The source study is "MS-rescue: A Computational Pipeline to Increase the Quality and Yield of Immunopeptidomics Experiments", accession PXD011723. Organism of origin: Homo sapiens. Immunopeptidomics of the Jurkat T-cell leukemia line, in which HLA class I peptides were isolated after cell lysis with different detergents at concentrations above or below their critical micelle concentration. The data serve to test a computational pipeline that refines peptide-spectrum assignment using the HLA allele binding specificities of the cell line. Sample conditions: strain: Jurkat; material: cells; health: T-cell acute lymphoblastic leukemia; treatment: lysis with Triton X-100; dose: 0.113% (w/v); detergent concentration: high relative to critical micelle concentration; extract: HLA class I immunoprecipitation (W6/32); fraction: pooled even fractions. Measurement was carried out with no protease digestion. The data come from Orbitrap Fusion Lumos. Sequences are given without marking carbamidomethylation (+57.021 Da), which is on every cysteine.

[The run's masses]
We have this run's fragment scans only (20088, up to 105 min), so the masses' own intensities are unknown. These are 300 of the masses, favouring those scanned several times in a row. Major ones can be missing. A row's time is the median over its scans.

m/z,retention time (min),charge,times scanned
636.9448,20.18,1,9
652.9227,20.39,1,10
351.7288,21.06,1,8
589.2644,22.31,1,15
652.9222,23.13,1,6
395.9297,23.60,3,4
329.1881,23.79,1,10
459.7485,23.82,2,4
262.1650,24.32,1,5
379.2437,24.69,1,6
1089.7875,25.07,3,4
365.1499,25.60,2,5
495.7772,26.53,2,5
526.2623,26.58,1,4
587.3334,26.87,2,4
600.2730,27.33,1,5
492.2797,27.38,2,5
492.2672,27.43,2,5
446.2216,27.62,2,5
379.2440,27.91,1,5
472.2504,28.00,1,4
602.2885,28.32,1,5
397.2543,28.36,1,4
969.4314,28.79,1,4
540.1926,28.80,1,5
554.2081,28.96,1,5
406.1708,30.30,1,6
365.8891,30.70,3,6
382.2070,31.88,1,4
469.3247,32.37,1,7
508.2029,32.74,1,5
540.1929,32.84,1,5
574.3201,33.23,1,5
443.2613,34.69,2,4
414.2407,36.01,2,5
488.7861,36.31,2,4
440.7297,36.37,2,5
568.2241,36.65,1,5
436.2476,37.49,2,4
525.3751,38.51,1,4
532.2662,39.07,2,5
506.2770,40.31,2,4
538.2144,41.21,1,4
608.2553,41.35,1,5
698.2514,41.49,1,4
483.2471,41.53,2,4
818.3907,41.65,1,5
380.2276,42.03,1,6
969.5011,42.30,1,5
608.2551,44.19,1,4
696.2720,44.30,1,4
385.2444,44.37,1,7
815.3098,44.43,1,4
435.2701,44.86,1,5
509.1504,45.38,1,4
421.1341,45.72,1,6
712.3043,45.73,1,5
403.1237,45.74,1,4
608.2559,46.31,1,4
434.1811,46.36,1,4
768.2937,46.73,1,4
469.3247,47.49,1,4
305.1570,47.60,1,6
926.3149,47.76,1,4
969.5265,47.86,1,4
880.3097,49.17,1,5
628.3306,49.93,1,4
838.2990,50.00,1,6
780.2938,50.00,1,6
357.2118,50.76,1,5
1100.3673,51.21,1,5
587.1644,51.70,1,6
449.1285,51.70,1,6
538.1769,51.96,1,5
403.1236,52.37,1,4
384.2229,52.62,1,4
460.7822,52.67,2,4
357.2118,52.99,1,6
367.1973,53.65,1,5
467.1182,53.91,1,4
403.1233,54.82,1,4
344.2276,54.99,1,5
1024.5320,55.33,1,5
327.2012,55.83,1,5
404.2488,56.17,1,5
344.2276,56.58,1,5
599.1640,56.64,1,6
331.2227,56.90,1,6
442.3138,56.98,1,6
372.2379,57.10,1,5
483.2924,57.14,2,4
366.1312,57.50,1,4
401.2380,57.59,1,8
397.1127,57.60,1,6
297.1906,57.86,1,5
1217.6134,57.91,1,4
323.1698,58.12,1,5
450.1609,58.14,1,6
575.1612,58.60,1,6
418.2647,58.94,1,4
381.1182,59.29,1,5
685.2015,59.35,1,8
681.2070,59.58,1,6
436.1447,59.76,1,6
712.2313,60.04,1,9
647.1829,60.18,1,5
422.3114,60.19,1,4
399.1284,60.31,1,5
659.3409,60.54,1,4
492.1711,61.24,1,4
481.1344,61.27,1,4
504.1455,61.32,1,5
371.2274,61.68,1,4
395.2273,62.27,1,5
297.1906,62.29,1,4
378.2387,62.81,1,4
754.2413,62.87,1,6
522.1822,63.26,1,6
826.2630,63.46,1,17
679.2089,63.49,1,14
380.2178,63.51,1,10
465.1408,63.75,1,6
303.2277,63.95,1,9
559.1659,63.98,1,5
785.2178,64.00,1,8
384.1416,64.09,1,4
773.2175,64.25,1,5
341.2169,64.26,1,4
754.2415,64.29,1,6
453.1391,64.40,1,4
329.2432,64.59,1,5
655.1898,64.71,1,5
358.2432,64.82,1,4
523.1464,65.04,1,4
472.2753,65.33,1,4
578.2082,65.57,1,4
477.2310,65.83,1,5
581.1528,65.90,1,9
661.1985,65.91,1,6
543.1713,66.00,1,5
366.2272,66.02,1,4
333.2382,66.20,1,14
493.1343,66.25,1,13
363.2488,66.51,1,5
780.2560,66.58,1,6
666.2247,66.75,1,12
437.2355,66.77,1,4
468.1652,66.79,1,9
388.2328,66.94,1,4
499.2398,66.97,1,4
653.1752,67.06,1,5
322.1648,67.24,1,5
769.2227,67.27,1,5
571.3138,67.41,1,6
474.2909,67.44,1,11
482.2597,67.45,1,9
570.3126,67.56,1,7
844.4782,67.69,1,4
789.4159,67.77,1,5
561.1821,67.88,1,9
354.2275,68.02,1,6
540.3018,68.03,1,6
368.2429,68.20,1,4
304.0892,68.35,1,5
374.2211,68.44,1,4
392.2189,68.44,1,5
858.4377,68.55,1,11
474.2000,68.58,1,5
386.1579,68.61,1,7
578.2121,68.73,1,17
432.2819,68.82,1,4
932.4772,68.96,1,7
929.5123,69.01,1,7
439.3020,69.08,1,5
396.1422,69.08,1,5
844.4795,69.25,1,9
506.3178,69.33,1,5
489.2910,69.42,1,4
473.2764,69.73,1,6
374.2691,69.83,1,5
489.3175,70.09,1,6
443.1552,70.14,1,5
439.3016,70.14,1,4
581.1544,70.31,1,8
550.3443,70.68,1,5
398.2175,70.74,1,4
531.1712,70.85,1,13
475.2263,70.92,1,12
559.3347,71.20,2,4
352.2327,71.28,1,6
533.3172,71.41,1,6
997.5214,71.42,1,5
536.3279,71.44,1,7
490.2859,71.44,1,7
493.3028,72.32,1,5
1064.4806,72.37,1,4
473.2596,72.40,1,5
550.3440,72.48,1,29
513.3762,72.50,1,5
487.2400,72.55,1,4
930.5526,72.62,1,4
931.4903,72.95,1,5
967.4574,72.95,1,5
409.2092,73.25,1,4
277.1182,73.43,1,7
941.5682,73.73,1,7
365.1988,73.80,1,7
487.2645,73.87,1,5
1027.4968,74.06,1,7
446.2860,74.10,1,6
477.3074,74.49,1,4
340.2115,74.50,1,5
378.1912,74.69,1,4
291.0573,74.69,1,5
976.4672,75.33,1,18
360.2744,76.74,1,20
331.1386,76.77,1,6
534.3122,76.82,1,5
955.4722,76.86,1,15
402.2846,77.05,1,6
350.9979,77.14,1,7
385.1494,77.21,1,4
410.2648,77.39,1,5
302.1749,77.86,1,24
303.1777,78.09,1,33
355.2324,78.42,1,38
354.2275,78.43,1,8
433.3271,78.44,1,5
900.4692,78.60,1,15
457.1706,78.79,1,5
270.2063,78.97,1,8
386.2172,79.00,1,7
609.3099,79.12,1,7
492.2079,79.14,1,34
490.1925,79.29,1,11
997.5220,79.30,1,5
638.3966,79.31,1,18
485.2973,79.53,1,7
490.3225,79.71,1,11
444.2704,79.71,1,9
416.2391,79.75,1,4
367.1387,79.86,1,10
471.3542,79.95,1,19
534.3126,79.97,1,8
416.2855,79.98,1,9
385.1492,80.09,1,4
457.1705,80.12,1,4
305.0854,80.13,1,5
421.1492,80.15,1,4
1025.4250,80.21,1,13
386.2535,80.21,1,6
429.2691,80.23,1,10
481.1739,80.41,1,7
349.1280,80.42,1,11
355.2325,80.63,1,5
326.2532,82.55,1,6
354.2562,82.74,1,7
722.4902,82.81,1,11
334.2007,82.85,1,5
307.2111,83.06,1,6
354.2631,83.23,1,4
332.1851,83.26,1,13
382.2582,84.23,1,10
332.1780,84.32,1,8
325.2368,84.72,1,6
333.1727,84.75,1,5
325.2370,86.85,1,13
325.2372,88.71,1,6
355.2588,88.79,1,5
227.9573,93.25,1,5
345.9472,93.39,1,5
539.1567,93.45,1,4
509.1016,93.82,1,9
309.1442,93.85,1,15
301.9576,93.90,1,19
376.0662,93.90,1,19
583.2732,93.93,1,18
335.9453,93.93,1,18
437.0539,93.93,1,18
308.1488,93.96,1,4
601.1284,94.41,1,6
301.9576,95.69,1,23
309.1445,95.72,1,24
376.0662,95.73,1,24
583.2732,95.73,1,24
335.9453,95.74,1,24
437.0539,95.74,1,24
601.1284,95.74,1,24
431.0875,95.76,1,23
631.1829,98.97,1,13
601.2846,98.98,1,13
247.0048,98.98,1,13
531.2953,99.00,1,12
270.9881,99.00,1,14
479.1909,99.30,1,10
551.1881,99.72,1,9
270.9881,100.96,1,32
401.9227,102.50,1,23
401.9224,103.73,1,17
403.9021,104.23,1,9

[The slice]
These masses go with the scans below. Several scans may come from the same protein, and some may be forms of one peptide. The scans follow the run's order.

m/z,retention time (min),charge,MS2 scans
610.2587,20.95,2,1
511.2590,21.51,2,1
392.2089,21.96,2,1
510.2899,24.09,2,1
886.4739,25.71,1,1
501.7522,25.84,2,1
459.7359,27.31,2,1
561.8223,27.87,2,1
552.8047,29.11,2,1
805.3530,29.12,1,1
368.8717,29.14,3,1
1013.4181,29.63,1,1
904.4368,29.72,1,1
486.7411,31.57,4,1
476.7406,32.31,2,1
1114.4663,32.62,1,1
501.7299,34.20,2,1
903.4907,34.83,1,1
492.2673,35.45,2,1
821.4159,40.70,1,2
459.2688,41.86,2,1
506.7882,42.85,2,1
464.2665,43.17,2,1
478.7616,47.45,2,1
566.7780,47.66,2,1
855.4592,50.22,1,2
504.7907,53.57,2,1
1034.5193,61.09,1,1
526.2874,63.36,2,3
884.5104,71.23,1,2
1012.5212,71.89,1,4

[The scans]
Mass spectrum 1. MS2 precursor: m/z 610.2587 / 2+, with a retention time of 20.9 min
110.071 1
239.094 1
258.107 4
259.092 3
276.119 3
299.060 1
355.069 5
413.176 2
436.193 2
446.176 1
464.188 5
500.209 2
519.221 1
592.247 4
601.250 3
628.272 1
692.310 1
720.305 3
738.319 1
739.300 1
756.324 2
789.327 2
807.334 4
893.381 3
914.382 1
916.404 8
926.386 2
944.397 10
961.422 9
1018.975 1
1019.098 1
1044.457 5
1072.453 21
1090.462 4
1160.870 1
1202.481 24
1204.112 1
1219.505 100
Proposed peptide: [Gln->pyro-Glu]-QAGSHQQSHQE, confident
From: Filaggrin (FLG, P20930), a common contaminant
What each peak is: {"immonium H": 110.071, "y2-H2O": 258.107, "y2-NH3": 259.092, "y2": 276.119, "y3": 413.176, "a5": 436.193, "b5-H2O": 446.176, "b5": 464.188, "y4": 500.209, "y9^2": 519.221, "b6": 592.247, "precursor-H2O^2": 601.250, "y5": 628.272, "a7": 692.310, "b7": 720.305, "y6-H2O": 738.319, "y6-NH3": 739.300, "y6": 756.324, "b8-H2O": 789.327, "b8": 807.334, "y7": 893.381, "a9": 916.404, "b9-H2O": 926.386, "b9": 944.397, "a10": 1044.457, "b10": 1072.453, "y10-H2O": 1090.462, "precursor": 1219.505}

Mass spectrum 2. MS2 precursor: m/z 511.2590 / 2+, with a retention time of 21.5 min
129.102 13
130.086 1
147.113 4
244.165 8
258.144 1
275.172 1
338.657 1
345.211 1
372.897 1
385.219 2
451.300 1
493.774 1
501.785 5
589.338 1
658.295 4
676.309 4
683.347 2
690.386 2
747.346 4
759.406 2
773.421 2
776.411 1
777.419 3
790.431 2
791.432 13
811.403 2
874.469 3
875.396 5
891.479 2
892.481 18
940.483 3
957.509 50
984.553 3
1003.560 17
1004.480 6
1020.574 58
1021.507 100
Proposed peptide: M[Oxidation]PSTTGRQK, probable
From: Olfactory receptor 10A3 (OR10A3, P58181) (or a close relative)
What each peak is: {"y1-H2O": 129.102, "y1-NH3": 130.086, "y1": 147.113, "y2-NH3": 258.144, "y2": 275.172, "y5": 589.338, "b7-CH4SO": 683.347, "y6": 690.386, "b7": 747.346, "y7-H2O": 759.406, "y7": 777.419, "b8-CH4SO": 811.403, "y8": 874.469, "b8": 875.396, "precursor": 1021.507}

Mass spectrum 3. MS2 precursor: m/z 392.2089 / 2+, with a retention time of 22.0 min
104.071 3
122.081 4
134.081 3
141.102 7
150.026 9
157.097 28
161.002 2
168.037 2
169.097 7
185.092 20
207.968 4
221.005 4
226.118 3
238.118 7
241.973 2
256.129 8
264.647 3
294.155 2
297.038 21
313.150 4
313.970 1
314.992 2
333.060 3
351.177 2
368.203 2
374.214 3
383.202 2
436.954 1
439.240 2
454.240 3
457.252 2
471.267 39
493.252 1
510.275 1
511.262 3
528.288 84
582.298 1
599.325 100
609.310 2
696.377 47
Proposed peptide: SPAGPGRAA, probable
From: Small ribosomal subunit protein mS38 (AURKAIP1, Q9NWT8)
What each peak is: {"int PA-CO": 141.102, "a2": 157.097, "int PA": 169.097, "b2": 185.092, "int PAG": 226.118, "b3-H2O": 238.118, "b3": 256.129, "y6^2": 264.647, "b4": 313.150, "int GPGR": 368.203, "y4": 374.214, "precursor-H2O^2": 383.202, "y5-NH3": 454.240, "y5": 471.267, "y6-NH3": 511.262, "y6": 528.288, "y7-NH3": 582.298, "y7": 599.325, "y8": 696.377}

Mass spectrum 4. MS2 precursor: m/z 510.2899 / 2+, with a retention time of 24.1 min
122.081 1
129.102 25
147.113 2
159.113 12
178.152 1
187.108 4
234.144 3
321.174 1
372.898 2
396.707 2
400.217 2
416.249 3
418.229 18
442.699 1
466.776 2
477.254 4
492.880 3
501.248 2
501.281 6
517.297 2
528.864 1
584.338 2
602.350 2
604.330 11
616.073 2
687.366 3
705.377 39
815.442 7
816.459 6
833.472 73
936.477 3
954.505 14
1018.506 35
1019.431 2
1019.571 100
Proposed peptide: SVKTSVPSSK, confident
From: Clathrin interactor 1 (CLINT1, Q14677)
What each peak is: {"y1-H2O": 129.102, "y1": 147.113, "a2": 159.113, "b2": 187.108, "y2": 234.144, "y3": 321.174, "y4-H2O": 400.217, "b4": 416.249, "y4": 418.229, "y9^2": 466.776, "precursor-H2O^2": 501.281, "y5": 517.297, "b6-H2O": 584.338, "b6": 602.350, "y6": 604.330, "y7-H2O": 687.366, "y7": 705.377, "y8": 833.472, "precursor": 1019.571}

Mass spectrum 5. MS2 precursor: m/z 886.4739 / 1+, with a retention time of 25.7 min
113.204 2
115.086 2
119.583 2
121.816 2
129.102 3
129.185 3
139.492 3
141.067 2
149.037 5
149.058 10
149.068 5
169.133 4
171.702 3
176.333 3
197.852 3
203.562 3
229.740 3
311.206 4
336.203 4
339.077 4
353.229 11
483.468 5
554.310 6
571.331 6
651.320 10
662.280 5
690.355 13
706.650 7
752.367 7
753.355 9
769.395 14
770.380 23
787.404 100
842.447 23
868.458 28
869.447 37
Proposed peptide: VPRGSGNTV, confident
From: Uridine-cytidine kinase-like 1 (UCKL1, Q9NWZ5)
What each peak is: {"a2": 169.133, "b3": 353.229, "b6": 554.310, "b7-NH3": 651.320, "y7": 690.355, "b8-NH3": 752.367, "b8": 769.395, "y8-NH3": 770.380, "y8": 787.404, "precursor-H2O": 868.458, "precursor-NH3": 869.447}

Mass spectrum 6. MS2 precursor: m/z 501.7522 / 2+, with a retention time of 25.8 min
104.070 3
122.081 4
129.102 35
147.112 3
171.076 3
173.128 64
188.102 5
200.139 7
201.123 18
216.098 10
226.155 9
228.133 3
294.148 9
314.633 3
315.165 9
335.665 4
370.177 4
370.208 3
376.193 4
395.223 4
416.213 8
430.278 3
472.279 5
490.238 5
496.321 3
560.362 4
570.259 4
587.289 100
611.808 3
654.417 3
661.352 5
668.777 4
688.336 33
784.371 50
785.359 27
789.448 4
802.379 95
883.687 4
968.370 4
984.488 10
Proposed peptide: SLNTPNSNR, confident
From: Protein ECT2 (ECT2, Q9H8V3)
What each peak is: {"a2": 173.128, "int NT-CO": 188.102, "int LN-CO": 200.139, "b2": 201.123, "int NT": 216.098, "int LN": 228.133, "y5^2": 294.148, "b3": 315.165, "y6-H2O^2": 335.665, "y3": 376.193, "b4": 416.213, "y4": 490.238, "y5-NH3": 570.259, "y5": 587.289, "y6": 688.336, "y7-H2O": 784.371, "y7-NH3": 785.359, "y7": 802.379}

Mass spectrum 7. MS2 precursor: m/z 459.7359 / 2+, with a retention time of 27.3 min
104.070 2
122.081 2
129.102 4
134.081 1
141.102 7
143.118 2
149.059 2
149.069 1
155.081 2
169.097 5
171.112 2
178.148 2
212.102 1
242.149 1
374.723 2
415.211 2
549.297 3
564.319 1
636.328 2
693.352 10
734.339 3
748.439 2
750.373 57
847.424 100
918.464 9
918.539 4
Proposed peptide: APGGSSRSSL, confident
From: Immunoglobulin lambda-like polypeptide 1 (IGLL1, P15814)
What each peak is: {"a2": 141.102, "int PG": 155.081, "b2": 169.097, "int PGG": 212.102, "y9-H2O^2": 415.211, "y5": 549.297, "y6": 636.328, "y7": 693.352, "y8": 750.373, "y9": 847.424, "precursor": 918.464}

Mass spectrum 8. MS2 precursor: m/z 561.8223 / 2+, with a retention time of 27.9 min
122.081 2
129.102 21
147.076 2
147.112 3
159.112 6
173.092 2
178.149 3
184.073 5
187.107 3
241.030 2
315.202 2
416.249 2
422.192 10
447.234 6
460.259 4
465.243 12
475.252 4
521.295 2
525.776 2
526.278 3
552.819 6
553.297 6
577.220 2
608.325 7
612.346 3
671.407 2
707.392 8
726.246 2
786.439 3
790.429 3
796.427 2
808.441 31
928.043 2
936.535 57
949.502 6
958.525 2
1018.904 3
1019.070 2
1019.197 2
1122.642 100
Proposed peptide: SVKTVSSSSLK, confident
From: CWF19-like protein 2 (CWF19L2, Q2TBE0)
What each peak is: {"y1-H2O": 129.102, "y1": 147.112, "a2": 159.112, "b2": 187.107, "b3": 315.202, "b4": 416.249, "y9-NH3^2": 460.259, "y5": 521.295, "precursor-H2O^2": 552.819, "y6": 608.325, "y7": 707.392, "y8-H2O": 790.429, "y8": 808.441, "y9": 936.535, "b10-H2O": 958.525, "precursor": 1122.642}

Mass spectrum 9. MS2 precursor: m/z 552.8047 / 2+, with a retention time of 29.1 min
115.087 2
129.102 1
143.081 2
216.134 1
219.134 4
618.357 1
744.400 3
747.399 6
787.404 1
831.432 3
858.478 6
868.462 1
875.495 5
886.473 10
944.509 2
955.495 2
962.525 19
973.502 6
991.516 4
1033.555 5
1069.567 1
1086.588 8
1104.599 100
Proposed peptide: AASKERSGVSL, confident
From: Histone H1.2 (H1-2, P16403) (or a close relative)
What each peak is: {"a2": 115.087, "b2": 143.081, "y2": 219.134, "y6": 618.357, "y7": 747.399, "b8": 787.404, "a9": 858.478, "b9-H2O": 868.462, "y8": 875.495, "b9": 886.473, "y9-H2O": 944.509, "b10-H2O": 955.495, "y9": 962.525, "b10": 973.502, "y10": 1033.555, "precursor": 1104.599}

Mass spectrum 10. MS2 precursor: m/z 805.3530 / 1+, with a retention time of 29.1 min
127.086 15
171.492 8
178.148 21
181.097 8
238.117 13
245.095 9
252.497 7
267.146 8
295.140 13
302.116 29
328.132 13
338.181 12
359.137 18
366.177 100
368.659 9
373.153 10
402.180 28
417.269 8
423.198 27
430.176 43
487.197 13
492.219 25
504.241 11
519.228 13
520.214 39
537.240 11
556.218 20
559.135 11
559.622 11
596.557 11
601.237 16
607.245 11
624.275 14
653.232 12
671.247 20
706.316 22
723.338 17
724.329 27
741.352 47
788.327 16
Proposed peptide: GPM[Oxidation]GAGNSV, confident
From: Nuclear receptor coactivator 6 (NCOA6, Q14686)
What each peak is: {"a2": 127.086, "b3-CH4SO": 238.117, "b4-CH4SO": 295.140, "b3": 302.116, "b4": 359.137, "b5-CH4SO": 366.177, "int PM[Oxidation]GA": 373.153, "a5": 402.180, "b6-CH4SO": 423.198, "b5": 430.176, "b6": 487.197, "y6": 504.241, "b7-CH4SO": 537.240, "b7": 601.237, "b8-CH4SO": 624.275, "b8-NH3": 671.247, "precursor-CH4SO": 741.352, "precursor-NH3": 788.327}

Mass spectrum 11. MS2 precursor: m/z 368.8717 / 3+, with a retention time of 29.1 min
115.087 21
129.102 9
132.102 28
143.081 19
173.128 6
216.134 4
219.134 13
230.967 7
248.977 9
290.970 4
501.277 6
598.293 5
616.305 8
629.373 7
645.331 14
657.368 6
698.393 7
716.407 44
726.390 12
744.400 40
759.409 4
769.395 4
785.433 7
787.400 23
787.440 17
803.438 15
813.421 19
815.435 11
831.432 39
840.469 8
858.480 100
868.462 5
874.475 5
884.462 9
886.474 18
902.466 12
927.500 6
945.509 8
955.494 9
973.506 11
Same neutral mass as scan 9, at another charge and at about the same time. Shared peaks include that scan's b2, b8, b9, b10 and y2.
Proposed peptide: AASKERSGVSL, probable
From: Histone H1.2 (H1-2, P16403) (or a close relative)
What each peak is: {"a2": 115.087, "y1": 132.102, "b2": 143.081, "int SK": 216.134, "y2": 219.134, "int SKER": 501.277, "a8": 759.409, "b8-H2O": 769.395, "b8": 787.400, "a9": 858.480, "b9-H2O": 868.462, "b9": 886.474, "y9-NH3": 945.509, "b10-H2O": 955.494, "b10": 973.506}

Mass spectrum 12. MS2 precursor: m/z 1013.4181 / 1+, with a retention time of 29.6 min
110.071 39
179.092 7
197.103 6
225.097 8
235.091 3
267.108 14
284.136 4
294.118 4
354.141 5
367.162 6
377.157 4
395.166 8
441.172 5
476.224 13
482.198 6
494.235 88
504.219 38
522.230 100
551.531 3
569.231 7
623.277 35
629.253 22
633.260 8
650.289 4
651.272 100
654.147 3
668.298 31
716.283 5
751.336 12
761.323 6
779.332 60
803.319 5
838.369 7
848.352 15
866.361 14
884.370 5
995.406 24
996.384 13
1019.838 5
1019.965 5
Proposed peptide: [Gln->pyro-Glu]-QVSSHEQSE, confident
From: Filaggrin (FLG, P20930), a common contaminant
What each peak is: {"immonium H": 110.071, "int SH-CO": 197.103, "int SH": 225.097, "y2": 235.091, "int HE": 267.108, "int SHE": 354.141, "b4-H2O": 367.162, "int HEQ-H2O": 377.157, "int HEQ": 395.166, "int SSHE": 441.172, "int SHEQ": 482.198, "a5": 494.235, "b5-H2O": 504.219, "b5": 522.230, "a6": 623.277, "y5": 629.253, "b6-H2O": 633.260, "b6": 651.272, "y6": 716.283, "a7": 751.336, "b7-H2O": 761.323, "b7": 779.332, "y7": 803.319, "a8": 838.369, "b8-H2O": 848.352, "b8": 866.361, "y8-H2O": 884.370, "precursor-H2O": 995.406, "precursor-NH3": 996.384}

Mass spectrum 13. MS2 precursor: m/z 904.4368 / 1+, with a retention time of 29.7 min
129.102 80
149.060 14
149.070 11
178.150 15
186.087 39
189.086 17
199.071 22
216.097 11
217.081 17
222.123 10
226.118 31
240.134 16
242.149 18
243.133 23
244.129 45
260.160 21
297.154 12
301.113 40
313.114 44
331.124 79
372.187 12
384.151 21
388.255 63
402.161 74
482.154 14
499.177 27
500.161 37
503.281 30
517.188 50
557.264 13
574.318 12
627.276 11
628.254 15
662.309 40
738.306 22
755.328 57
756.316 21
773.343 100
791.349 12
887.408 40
Proposed peptide: DTNADKQL, confident
From: Protein S100-A9 (S100A9, P06702)
What each peak is: {"int NA": 186.087, "a2": 189.086, "int TN": 216.097, "b2": 217.081, "y2-H2O": 242.149, "int DK": 244.129, "y2": 260.160, "int NAD": 301.113, "b3": 331.124, "int DKQ": 372.187, "b4-H2O": 384.151, "y3": 388.255, "b4": 402.161, "b5-H2O": 499.177, "b5-NH3": 500.161, "y4": 503.281, "b5": 517.188, "y5": 574.318, "b6-H2O": 627.276, "b6-NH3": 628.254, "b7-H2O": 755.328, "b7-NH3": 756.316, "b7": 773.343, "precursor-NH3": 887.408}

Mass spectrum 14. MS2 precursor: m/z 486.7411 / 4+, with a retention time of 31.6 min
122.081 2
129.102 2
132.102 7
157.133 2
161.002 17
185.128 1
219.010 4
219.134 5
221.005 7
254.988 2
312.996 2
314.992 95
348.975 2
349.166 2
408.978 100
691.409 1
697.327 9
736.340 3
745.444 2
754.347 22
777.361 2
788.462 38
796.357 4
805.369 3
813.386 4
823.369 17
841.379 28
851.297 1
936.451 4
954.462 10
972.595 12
Proposed peptide: unassigned

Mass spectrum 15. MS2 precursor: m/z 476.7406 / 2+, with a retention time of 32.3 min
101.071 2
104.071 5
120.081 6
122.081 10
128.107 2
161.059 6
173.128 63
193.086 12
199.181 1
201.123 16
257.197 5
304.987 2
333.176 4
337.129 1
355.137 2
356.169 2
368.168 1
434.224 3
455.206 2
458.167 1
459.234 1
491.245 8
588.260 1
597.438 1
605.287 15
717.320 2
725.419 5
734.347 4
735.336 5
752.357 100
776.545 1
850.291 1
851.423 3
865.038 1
Proposed peptide: TVFGGSAGGSI, confident
From: Carboxylesterase 3 (CES3, Q6UWW8)
What each peak is: {"immonium F": 120.081, "a2": 173.128, "b2": 201.123, "y4": 333.176, "y6": 491.245, "y8": 605.287, "b9": 734.347, "y9": 752.357, "y10": 851.423}

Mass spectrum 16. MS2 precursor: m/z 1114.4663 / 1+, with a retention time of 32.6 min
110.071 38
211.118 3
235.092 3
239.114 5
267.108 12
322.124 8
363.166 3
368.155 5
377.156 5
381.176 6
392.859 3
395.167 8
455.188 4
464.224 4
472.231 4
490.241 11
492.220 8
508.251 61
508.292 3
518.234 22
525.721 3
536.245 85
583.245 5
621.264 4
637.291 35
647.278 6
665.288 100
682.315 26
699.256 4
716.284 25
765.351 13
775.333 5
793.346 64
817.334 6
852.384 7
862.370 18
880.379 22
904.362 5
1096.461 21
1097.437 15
Proposed peptide: [Gln->pyro-Glu]-QVSTHEQSES, confident
From: Filaggrin (FLG, P20930), a common contaminant
What each peak is: {"immonium H": 110.071, "int TH-CO": 211.118, "y2": 235.092, "int TH": 239.114, "int HE": 267.108, "y3": 322.124, "int THE": 368.155, "int HEQ-H2O": 377.156, "int HEQ": 395.167, "int STHE": 455.188, "a5": 508.251, "b5-H2O": 518.234, "b5": 536.245, "a6": 637.291, "b6-H2O": 647.278, "b6": 665.288, "y6-NH3": 699.256, "y6": 716.284, "a7": 765.351, "b7-H2O": 775.333, "b7": 793.346, "y7": 817.334, "a8": 852.384, "b8-H2O": 862.370, "b8": 880.379, "y8": 904.362, "precursor-H2O": 1096.461, "precursor-NH3": 1097.437}

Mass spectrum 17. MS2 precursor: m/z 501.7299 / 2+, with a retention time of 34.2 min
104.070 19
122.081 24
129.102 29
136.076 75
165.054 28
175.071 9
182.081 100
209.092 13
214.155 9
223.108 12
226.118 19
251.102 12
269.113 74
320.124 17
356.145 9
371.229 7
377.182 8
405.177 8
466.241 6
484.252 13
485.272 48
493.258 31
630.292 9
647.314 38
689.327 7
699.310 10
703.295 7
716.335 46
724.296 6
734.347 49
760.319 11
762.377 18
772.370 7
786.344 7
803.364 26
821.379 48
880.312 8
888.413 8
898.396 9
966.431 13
Proposed peptide: NKGPSYSSY, confident
From: Lymphoid enhancer-binding factor 1 (LEF1, Q9UJU2)
What each peak is: {"immonium Y": 136.076, "int SS": 175.071, "y1": 182.081, "b2-NH3": 226.118, "y2-H2O": 251.102, "y2": 269.113, "y3": 356.145, "int GPSY": 405.177, "b5-H2O": 466.241, "b5": 484.252, "b6-NH3": 630.292, "b6": 647.314, "y6": 703.295, "b7-H2O": 716.335, "b7": 734.347, "y7": 760.319, "b8-H2O": 803.364, "b8": 821.379, "y8": 888.413}

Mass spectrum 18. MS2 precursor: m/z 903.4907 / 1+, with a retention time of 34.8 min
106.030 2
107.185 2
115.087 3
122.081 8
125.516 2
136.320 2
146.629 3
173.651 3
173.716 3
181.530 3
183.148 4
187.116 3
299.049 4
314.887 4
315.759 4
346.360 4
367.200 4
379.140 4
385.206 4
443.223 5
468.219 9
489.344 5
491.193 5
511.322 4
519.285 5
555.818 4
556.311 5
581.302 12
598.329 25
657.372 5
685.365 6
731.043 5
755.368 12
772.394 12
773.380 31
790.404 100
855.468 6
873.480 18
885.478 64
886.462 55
Proposed peptide: LPSSGRSSL, confident
From: BAG family molecular chaperone regulator 3 (BAG3, O95817)
What each peak is: {"a2": 183.148, "b4-H2O": 367.200, "b4": 385.206, "y5": 519.285, "b6-NH3": 581.302, "b6": 598.329, "b7": 685.365, "b8-NH3": 755.368, "b8": 772.394, "y8-NH3": 773.380, "y8": 790.404, "precursor-H2O": 885.478, "precursor-NH3": 886.462}

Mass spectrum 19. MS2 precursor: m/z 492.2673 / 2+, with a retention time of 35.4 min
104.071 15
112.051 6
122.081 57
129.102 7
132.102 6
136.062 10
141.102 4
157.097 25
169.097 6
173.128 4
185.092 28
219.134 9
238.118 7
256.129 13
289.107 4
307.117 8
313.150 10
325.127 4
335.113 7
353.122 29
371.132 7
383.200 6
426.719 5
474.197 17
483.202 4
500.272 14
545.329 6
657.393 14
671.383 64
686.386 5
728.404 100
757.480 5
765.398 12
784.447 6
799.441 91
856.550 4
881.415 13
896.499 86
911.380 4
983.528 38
Compared with scan 3, the neutral mass is about 200.12 Da heavier. Shared peaks include that scan's b2, b3 and b4. Moved by the same mass: that scan's y5 to 671.383 (y7 here), y6 to 728.404 (y8 here), y7 to 799.441 (y9 here), y8 to 896.499 (y10 here).
Proposed peptide: SPAGPGRAASL, confident
From: Small ribosomal subunit protein mS38 (AURKAIP1, Q9NWT8)
What each peak is: {"y1": 132.102, "int PA-CO": 141.102, "a2": 157.097, "int PA": 169.097, "b2": 185.092, "y2": 219.134, "b3-H2O": 238.118, "b3": 256.129, "b4": 313.150, "b9^2": 383.200, "b10^2": 426.719, "y7": 671.383, "y8": 728.404, "b9": 765.398, "y9": 799.441, "y10": 896.499, "precursor": 983.528}

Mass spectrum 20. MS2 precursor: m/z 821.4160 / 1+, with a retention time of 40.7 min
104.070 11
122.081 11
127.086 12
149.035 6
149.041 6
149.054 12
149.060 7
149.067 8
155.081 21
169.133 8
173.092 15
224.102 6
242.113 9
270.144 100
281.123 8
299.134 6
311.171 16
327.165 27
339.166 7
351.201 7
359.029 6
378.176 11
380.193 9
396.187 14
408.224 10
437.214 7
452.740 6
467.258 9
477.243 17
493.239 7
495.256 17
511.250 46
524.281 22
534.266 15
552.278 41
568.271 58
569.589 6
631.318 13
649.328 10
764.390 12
Proposed peptide: GPVGPSGPPG, confident
From: Collagen alpha-1(III) chain (COL3A1, P02461)
What each peak is: {"a2": 127.086, "b2": 155.081, "y2": 173.092, "int GPS-H2O": 224.102, "int GPS": 242.113, "y3": 270.144, "int GPSG": 299.134, "b4": 311.171, "y4": 327.165, "int PSGP": 339.166, "int PVGP": 351.201, "y5-H2O": 396.187, "b5": 408.224, "a6": 467.258, "b6-H2O": 477.243, "y6-H2O": 493.239, "b6": 495.256, "y6": 511.250, "a7": 524.281, "b7-H2O": 534.266, "b7": 552.278, "y7": 568.271, "b8-H2O": 631.318, "b8": 649.328, "y9": 764.390}

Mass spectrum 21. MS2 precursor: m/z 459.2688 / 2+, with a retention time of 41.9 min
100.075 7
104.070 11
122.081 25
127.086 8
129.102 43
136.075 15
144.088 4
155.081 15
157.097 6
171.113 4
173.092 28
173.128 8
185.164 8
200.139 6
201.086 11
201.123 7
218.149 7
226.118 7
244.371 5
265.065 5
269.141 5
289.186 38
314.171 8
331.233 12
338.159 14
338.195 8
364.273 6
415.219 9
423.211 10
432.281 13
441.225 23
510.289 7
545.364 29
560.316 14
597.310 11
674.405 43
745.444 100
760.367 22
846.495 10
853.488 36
Proposed peptide: ATAELTIAK, confident
From: Centriolin (CNTRL, Q7Z7A1)
What each peak is: {"y1-H2O": 129.102, "b2-H2O": 155.081, "b2": 173.092, "y2-H2O": 200.139, "int AE": 201.086, "y2-NH3": 201.123, "y2": 218.149, "b3-H2O": 226.118, "int AEL": 314.171, "y3": 331.233, "int TAEL": 415.219, "y4": 432.281, "y5": 545.364, "y6": 674.405, "y7": 745.444, "y8": 846.495}

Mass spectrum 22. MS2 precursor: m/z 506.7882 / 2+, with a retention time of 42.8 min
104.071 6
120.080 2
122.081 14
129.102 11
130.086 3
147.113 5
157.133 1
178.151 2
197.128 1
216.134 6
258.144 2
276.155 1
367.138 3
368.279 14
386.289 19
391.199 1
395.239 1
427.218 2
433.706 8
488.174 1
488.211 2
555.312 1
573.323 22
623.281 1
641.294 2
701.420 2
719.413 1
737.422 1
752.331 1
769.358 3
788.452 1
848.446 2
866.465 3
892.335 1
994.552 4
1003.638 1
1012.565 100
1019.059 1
Proposed peptide: [Gln->pyro-Glu]-QLSKPSLEK, confident
From: PHD finger protein 21A (PHF21A, Q96BD5)
What each peak is: {"y1-H2O": 129.102, "y1-NH3": 130.086, "y1": 147.113, "a2": 197.128, "y2-H2O": 258.144, "y2": 276.155, "y5-H2O": 555.312, "y5": 573.323, "y6": 701.420, "b7-H2O": 719.413, "b7": 737.422, "y7": 788.452, "b8-H2O": 848.446, "b8": 866.465, "precursor": 1012.565}

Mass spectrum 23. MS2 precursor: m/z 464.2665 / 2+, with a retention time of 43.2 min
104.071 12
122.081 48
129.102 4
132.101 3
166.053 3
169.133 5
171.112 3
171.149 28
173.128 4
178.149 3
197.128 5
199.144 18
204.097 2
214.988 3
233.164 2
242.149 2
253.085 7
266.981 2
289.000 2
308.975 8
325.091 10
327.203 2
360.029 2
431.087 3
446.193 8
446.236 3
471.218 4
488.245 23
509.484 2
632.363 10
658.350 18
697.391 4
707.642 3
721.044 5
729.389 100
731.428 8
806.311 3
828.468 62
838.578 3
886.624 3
Proposed peptide: VVAGIPRTD, confident
From: Cathepsin B (CTSB, P07858)
What each peak is: {"int VA": 171.112, "a2": 171.149, "b2": 199.144, "int AGI": 242.149, "b4": 327.203, "y4-NH3": 471.218, "y4": 488.245, "y6": 658.350, "y7": 729.389}

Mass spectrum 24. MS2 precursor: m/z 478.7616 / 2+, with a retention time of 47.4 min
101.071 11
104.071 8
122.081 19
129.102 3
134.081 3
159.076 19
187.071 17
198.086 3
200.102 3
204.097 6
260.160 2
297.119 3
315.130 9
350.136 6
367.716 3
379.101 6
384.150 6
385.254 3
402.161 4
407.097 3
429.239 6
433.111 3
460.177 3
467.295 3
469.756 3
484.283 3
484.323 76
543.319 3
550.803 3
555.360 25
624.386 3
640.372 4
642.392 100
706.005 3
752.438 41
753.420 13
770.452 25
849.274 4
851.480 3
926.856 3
Proposed peptide: DAQSAPLRV, confident
From: Beta-lactoglobulin (LGB, P02754, Bos taurus), a common contaminant
What each peak is: {"immonium Q": 101.071, "a2": 159.076, "b2": 187.071, "int AQ": 200.102, "b3-H2O": 297.119, "b3": 315.130, "b4-H2O": 384.150, "b4": 402.161, "y4-NH3": 467.295, "precursor-H2O^2": 469.756, "y4": 484.323, "y5": 555.360, "y6-H2O": 624.386, "y6": 642.392, "y7-H2O": 752.438, "y7-NH3": 753.420, "y7": 770.452}

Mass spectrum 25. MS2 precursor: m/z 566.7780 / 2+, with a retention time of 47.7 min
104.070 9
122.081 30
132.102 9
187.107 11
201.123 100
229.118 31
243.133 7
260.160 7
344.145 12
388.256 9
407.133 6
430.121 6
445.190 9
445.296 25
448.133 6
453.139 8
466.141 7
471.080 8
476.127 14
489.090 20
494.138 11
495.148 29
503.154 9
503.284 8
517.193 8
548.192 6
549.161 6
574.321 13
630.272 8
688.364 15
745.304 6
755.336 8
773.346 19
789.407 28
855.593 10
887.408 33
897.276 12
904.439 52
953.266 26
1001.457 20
Compared with scan 13, the neutral mass is about 228.11 Da heavier. Recurring here: scan 13's y2, y3, y4 and y5. Moved by the same mass: scan 13's b2 to 445.190 (b4 here), b4 to 630.272 (b6 here), b5 to 745.304 (b7 here), b7 to 1001.457 (b9 here).
Proposed peptide: DLDTNADKQL, confident
From: Protein S100-A9 (S100A9, P06702)
What each peak is: {"y1": 132.102, "a2": 201.123, "b2": 229.118, "y2-NH3": 243.133, "y2": 260.160, "b3": 344.145, "y3": 388.256, "b4": 445.190, "y4": 503.284, "y5": 574.321, "b6": 630.272, "y6": 688.364, "b7": 745.304, "y7": 789.407, "y8-NH3": 887.408, "y8": 904.439, "b9": 1001.457}

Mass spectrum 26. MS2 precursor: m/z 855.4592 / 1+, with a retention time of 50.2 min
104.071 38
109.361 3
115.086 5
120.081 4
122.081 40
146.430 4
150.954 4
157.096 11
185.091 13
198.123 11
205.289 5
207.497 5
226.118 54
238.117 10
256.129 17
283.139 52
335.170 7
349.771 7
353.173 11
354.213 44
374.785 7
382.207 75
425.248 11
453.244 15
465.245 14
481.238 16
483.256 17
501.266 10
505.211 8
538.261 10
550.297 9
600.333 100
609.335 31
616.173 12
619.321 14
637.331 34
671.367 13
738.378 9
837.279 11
Proposed peptide: SPAPQGVTV, confident
From: Tubby-related protein 3 (TULP3, O75386)
What each peak is: {"a2": 157.096, "b2": 185.091, "b3": 256.129, "int PQG": 283.139, "b4-H2O": 335.170, "int PQGV": 382.207, "a5": 453.244, "b5": 481.238, "int PQGVT": 483.256, "b6": 538.261, "int PAPQGV": 550.297, "y6": 600.333, "a7": 609.335, "b7-H2O": 619.321, "b7": 637.331, "y7": 671.367, "b8": 738.378}

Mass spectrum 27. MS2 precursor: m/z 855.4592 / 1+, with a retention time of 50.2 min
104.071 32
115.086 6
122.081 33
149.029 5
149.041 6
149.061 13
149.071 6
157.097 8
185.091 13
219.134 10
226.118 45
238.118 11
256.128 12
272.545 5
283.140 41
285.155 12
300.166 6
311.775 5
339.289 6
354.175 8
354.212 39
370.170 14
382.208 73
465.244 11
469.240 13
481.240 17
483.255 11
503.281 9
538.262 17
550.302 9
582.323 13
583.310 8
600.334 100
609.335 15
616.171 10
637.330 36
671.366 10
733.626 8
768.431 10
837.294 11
The same precursor as scan 26 and at about the same time. Shared peaks include that scan's b2, b3, b5, b6, b7, y6 and y7.
Proposed peptide: SPAPQGVTV, confident
From: Tubby-related protein 3 (TULP3, O75386)
What each peak is: {"a2": 157.097, "b2": 185.091, "y2": 219.134, "b3": 256.128, "int PQG": 283.140, "int QGV": 285.155, "int APQG": 354.175, "int PQGV": 382.208, "b5": 481.240, "int PQGVT": 483.255, "y5": 503.281, "b6": 538.262, "y6-H2O": 582.323, "y6-NH3": 583.310, "y6": 600.334, "a7": 609.335, "b7": 637.330, "y7": 671.366, "y8": 768.431}

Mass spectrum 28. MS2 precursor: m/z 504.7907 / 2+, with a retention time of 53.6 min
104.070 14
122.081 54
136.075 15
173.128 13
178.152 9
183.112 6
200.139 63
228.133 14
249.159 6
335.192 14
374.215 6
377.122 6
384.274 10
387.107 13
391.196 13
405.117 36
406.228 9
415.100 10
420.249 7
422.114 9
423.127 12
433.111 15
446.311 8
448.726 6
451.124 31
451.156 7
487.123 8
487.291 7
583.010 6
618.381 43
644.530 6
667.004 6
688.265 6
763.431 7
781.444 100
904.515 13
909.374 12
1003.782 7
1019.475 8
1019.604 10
Proposed peptide: NLYLVATSK, confident
From: AP-1 complex subunit mu-1 (AP1M1, Q9BXS5)
What each peak is: {"immonium Y": 136.075, "a2": 200.139, "b2": 228.133, "y3": 335.192, "b3": 391.196, "y4": 406.228, "y5-H2O": 487.291, "y6": 618.381, "y7-H2O": 763.431, "y7": 781.444}

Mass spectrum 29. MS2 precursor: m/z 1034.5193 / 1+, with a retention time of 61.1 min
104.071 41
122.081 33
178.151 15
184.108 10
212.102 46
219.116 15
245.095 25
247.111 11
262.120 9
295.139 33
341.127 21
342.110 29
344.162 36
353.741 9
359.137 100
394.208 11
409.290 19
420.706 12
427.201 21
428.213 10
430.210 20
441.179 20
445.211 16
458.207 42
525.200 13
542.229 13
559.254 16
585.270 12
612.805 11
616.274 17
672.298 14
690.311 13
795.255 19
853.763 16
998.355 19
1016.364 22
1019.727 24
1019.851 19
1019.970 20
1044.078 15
Proposed peptide: NPM[Oxidation]VTGTSVL, confident
From: Proteasome subunit beta type-4 (PSMB4, P28070)
What each peak is: {"a2": 184.108, "b2": 212.102, "b3-CH4SO": 295.139, "int PM[Oxidation]V": 344.162, "b3": 359.137, "b4-CH4SO": 394.208, "a4": 430.210, "int PM[Oxidation]VT": 445.211, "b4": 458.207, "b5-NH3": 542.229, "b5": 559.254, "b6": 616.274}

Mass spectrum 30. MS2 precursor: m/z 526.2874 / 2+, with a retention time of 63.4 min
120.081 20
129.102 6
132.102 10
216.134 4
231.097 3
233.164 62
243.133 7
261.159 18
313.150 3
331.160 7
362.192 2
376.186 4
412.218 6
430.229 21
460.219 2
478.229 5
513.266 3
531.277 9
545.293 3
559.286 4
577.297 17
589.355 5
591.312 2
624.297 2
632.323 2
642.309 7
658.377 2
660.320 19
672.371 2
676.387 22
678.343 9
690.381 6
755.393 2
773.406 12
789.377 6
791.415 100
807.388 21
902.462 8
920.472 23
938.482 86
Proposed peptide: IFDSKVTEI, confident
From: Protein ECT2 (ECT2, Q9H8V3)
What each peak is: {"immonium F": 120.081, "y1": 132.102, "int SK": 216.134, "int TE": 231.097, "a2": 233.164, "y2-H2O": 243.133, "b2": 261.159, "int DSK-H2O": 313.150, "int DSK": 331.160, "y3": 362.192, "b3": 376.186, "int DSKV": 430.229, "int FDSK": 478.229, "y5": 589.355, "b5": 591.312, "y6-H2O": 658.377, "b6-H2O": 672.371, "y6": 676.387, "b6": 690.381, "b8-H2O": 902.462, "b8": 920.472, "y8": 938.482}

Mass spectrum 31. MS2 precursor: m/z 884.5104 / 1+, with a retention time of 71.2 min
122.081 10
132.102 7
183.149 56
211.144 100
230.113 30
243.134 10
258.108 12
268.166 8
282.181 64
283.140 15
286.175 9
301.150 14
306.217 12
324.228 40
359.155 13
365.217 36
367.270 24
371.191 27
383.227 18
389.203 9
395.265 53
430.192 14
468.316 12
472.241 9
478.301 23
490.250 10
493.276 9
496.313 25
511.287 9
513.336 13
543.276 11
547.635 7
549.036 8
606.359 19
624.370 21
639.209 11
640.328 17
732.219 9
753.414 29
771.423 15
Proposed peptide: LPIATQEL, confident
From: Extended synaptotagmin-2 (ESYT2, A0FGR8)
What each peak is: {"y1": 132.102, "a2": 183.149, "b2": 211.144, "int TQ": 230.113, "y2-H2O": 243.134, "int QE": 258.108, "int IAT-H2O": 268.166, "int PIA": 282.181, "int ATQ-H2O": 283.140, "int IAT": 286.175, "int ATQ": 301.150, "b3": 324.228, "int TQE": 359.155, "a4": 367.270, "y3-H2O": 371.191, "int PIAT": 383.227, "y3": 389.203, "b4": 395.265, "int ATQE": 430.192, "a5": 468.316, "y4-H2O": 472.241, "b5-H2O": 478.301, "y4": 490.250, "b5": 496.313, "int PIATQ": 511.287, "y5-H2O": 543.276, "b6-H2O": 606.359, "b6": 624.370, "int PIATQE": 640.328, "b7": 753.414, "y7": 771.423}

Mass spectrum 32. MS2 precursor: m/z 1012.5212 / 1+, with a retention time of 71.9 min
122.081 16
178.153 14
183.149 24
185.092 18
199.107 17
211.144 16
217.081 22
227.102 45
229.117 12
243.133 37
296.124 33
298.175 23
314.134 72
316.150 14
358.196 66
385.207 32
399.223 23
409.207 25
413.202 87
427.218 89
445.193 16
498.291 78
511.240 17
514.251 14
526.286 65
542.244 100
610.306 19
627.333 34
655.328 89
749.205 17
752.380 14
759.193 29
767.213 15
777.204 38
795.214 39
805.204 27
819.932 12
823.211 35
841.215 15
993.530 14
Proposed peptide: LPSEVEPEL, confident
From: Protein Njmu-R1 (C17orf75, Q9HAS0)
What each peak is: {"a2": 183.149, "b2": 211.144, "y2-H2O": 243.133, "int PSE-H2O": 296.124, "b3": 298.175, "int PSE": 314.134, "int SEV": 316.150, "y3": 358.196, "a4": 399.223, "b4-H2O": 409.207, "int PSEV": 413.202, "b4": 427.218, "int SEVE": 445.193, "a5": 498.291, "b5": 526.286, "int PSEVE": 542.244, "a6": 627.333, "b6": 655.328, "b7": 752.380}

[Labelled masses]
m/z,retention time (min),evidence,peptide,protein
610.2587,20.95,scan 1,[Gln->pyro-Glu]-QAGSHQQSHQE,"FLG, a contaminant"
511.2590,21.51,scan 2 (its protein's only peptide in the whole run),M[Oxidation]PSTTGRQK,OR10A3 (or a close relative) (rests on one peptide)
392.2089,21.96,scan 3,SPAGPGRAA,AURKAIP1
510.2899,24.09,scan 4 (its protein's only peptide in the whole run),SVKTSVPSSK,CLINT1 (rests on one peptide)
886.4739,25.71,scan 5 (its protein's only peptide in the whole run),VPRGSGNTV,UCKL1 (rests on one peptide)
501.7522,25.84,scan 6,SLNTPNSNR,ECT2
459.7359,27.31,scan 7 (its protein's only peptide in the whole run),APGGSSRSSL,IGLL1 (rests on one peptide)
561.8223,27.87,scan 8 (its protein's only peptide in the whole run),SVKTVSSSSLK,CWF19L2 (rests on one peptide)
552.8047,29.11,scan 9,AASKERSGVSL,H1-2 (or a close relative)
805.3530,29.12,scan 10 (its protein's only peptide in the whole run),GPM[Oxidation]GAGNSV,NCOA6 (rests on one peptide)
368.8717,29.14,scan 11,AASKERSGVSL,H1-2 (or a close relative)
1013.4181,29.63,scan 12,[Gln->pyro-Glu]-QVSSHEQSE,"FLG, a contaminant"
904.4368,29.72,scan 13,DTNADKQL,S100A9
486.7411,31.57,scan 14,unlabelled,-
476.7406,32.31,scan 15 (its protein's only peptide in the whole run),TVFGGSAGGSI,CES3 (rests on one peptide)
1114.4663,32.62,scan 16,[Gln->pyro-Glu]-QVSTHEQSES,"FLG, a contaminant"
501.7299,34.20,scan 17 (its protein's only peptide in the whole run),NKGPSYSSY,LEF1 (rests on one peptide)
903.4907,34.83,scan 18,LPSSGRSSL,BAG3
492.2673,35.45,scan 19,SPAGPGRAASL,AURKAIP1
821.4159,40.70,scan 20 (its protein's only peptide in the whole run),GPVGPSGPPG,COL3A1 (rests on one peptide)
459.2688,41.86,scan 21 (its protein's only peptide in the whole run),ATAELTIAK,CNTRL (rests on one peptide)
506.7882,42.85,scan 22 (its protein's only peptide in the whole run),[Gln->pyro-Glu]-QLSKPSLEK,PHF21A (rests on one peptide)
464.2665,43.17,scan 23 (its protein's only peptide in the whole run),VVAGIPRTD,CTSB (rests on one peptide)
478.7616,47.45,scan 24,DAQSAPLRV,"LGB of Bos taurus, a contaminant"
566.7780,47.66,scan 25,DLDTNADKQL,S100A9
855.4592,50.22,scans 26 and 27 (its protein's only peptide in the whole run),SPAPQGVTV,TULP3 (rests on one peptide)
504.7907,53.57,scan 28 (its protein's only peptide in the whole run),NLYLVATSK,AP1M1 (rests on one peptide)
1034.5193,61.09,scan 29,NPM[Oxidation]VTGTSVL,PSMB4
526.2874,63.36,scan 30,IFDSKVTEI,ECT2
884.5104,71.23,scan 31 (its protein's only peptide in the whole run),LPIATQEL,ESYT2 (rests on one peptide)
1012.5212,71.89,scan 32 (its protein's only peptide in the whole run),LPSEVEPEL,C17orf75 (rests on one peptide)

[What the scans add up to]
- Scans 1, 12 and 16: 3 peptides of Filaggrin (FLG, P20930), a common contaminant. These scans cover residues 1120-1129, 1444-1452 and 2712-2722 of its 4061 residues.
- Scans 3 and 19: 2 peptides of Small ribosomal subunit protein mS38 (AURKAIP1, Q9NWT8). These scans cover residues 41-51 of its 199 residues.
- Scans 6 and 30: 2 peptides of Protein ECT2 (ECT2, Q9H8V3). These scans cover residues 21-29 and 370-378 of its 914 residues.
- Scans 13 and 25: 2 peptides of Protein S100-A9 (S100A9, P06702). These scans cover residues 65-74 of its 114 residues.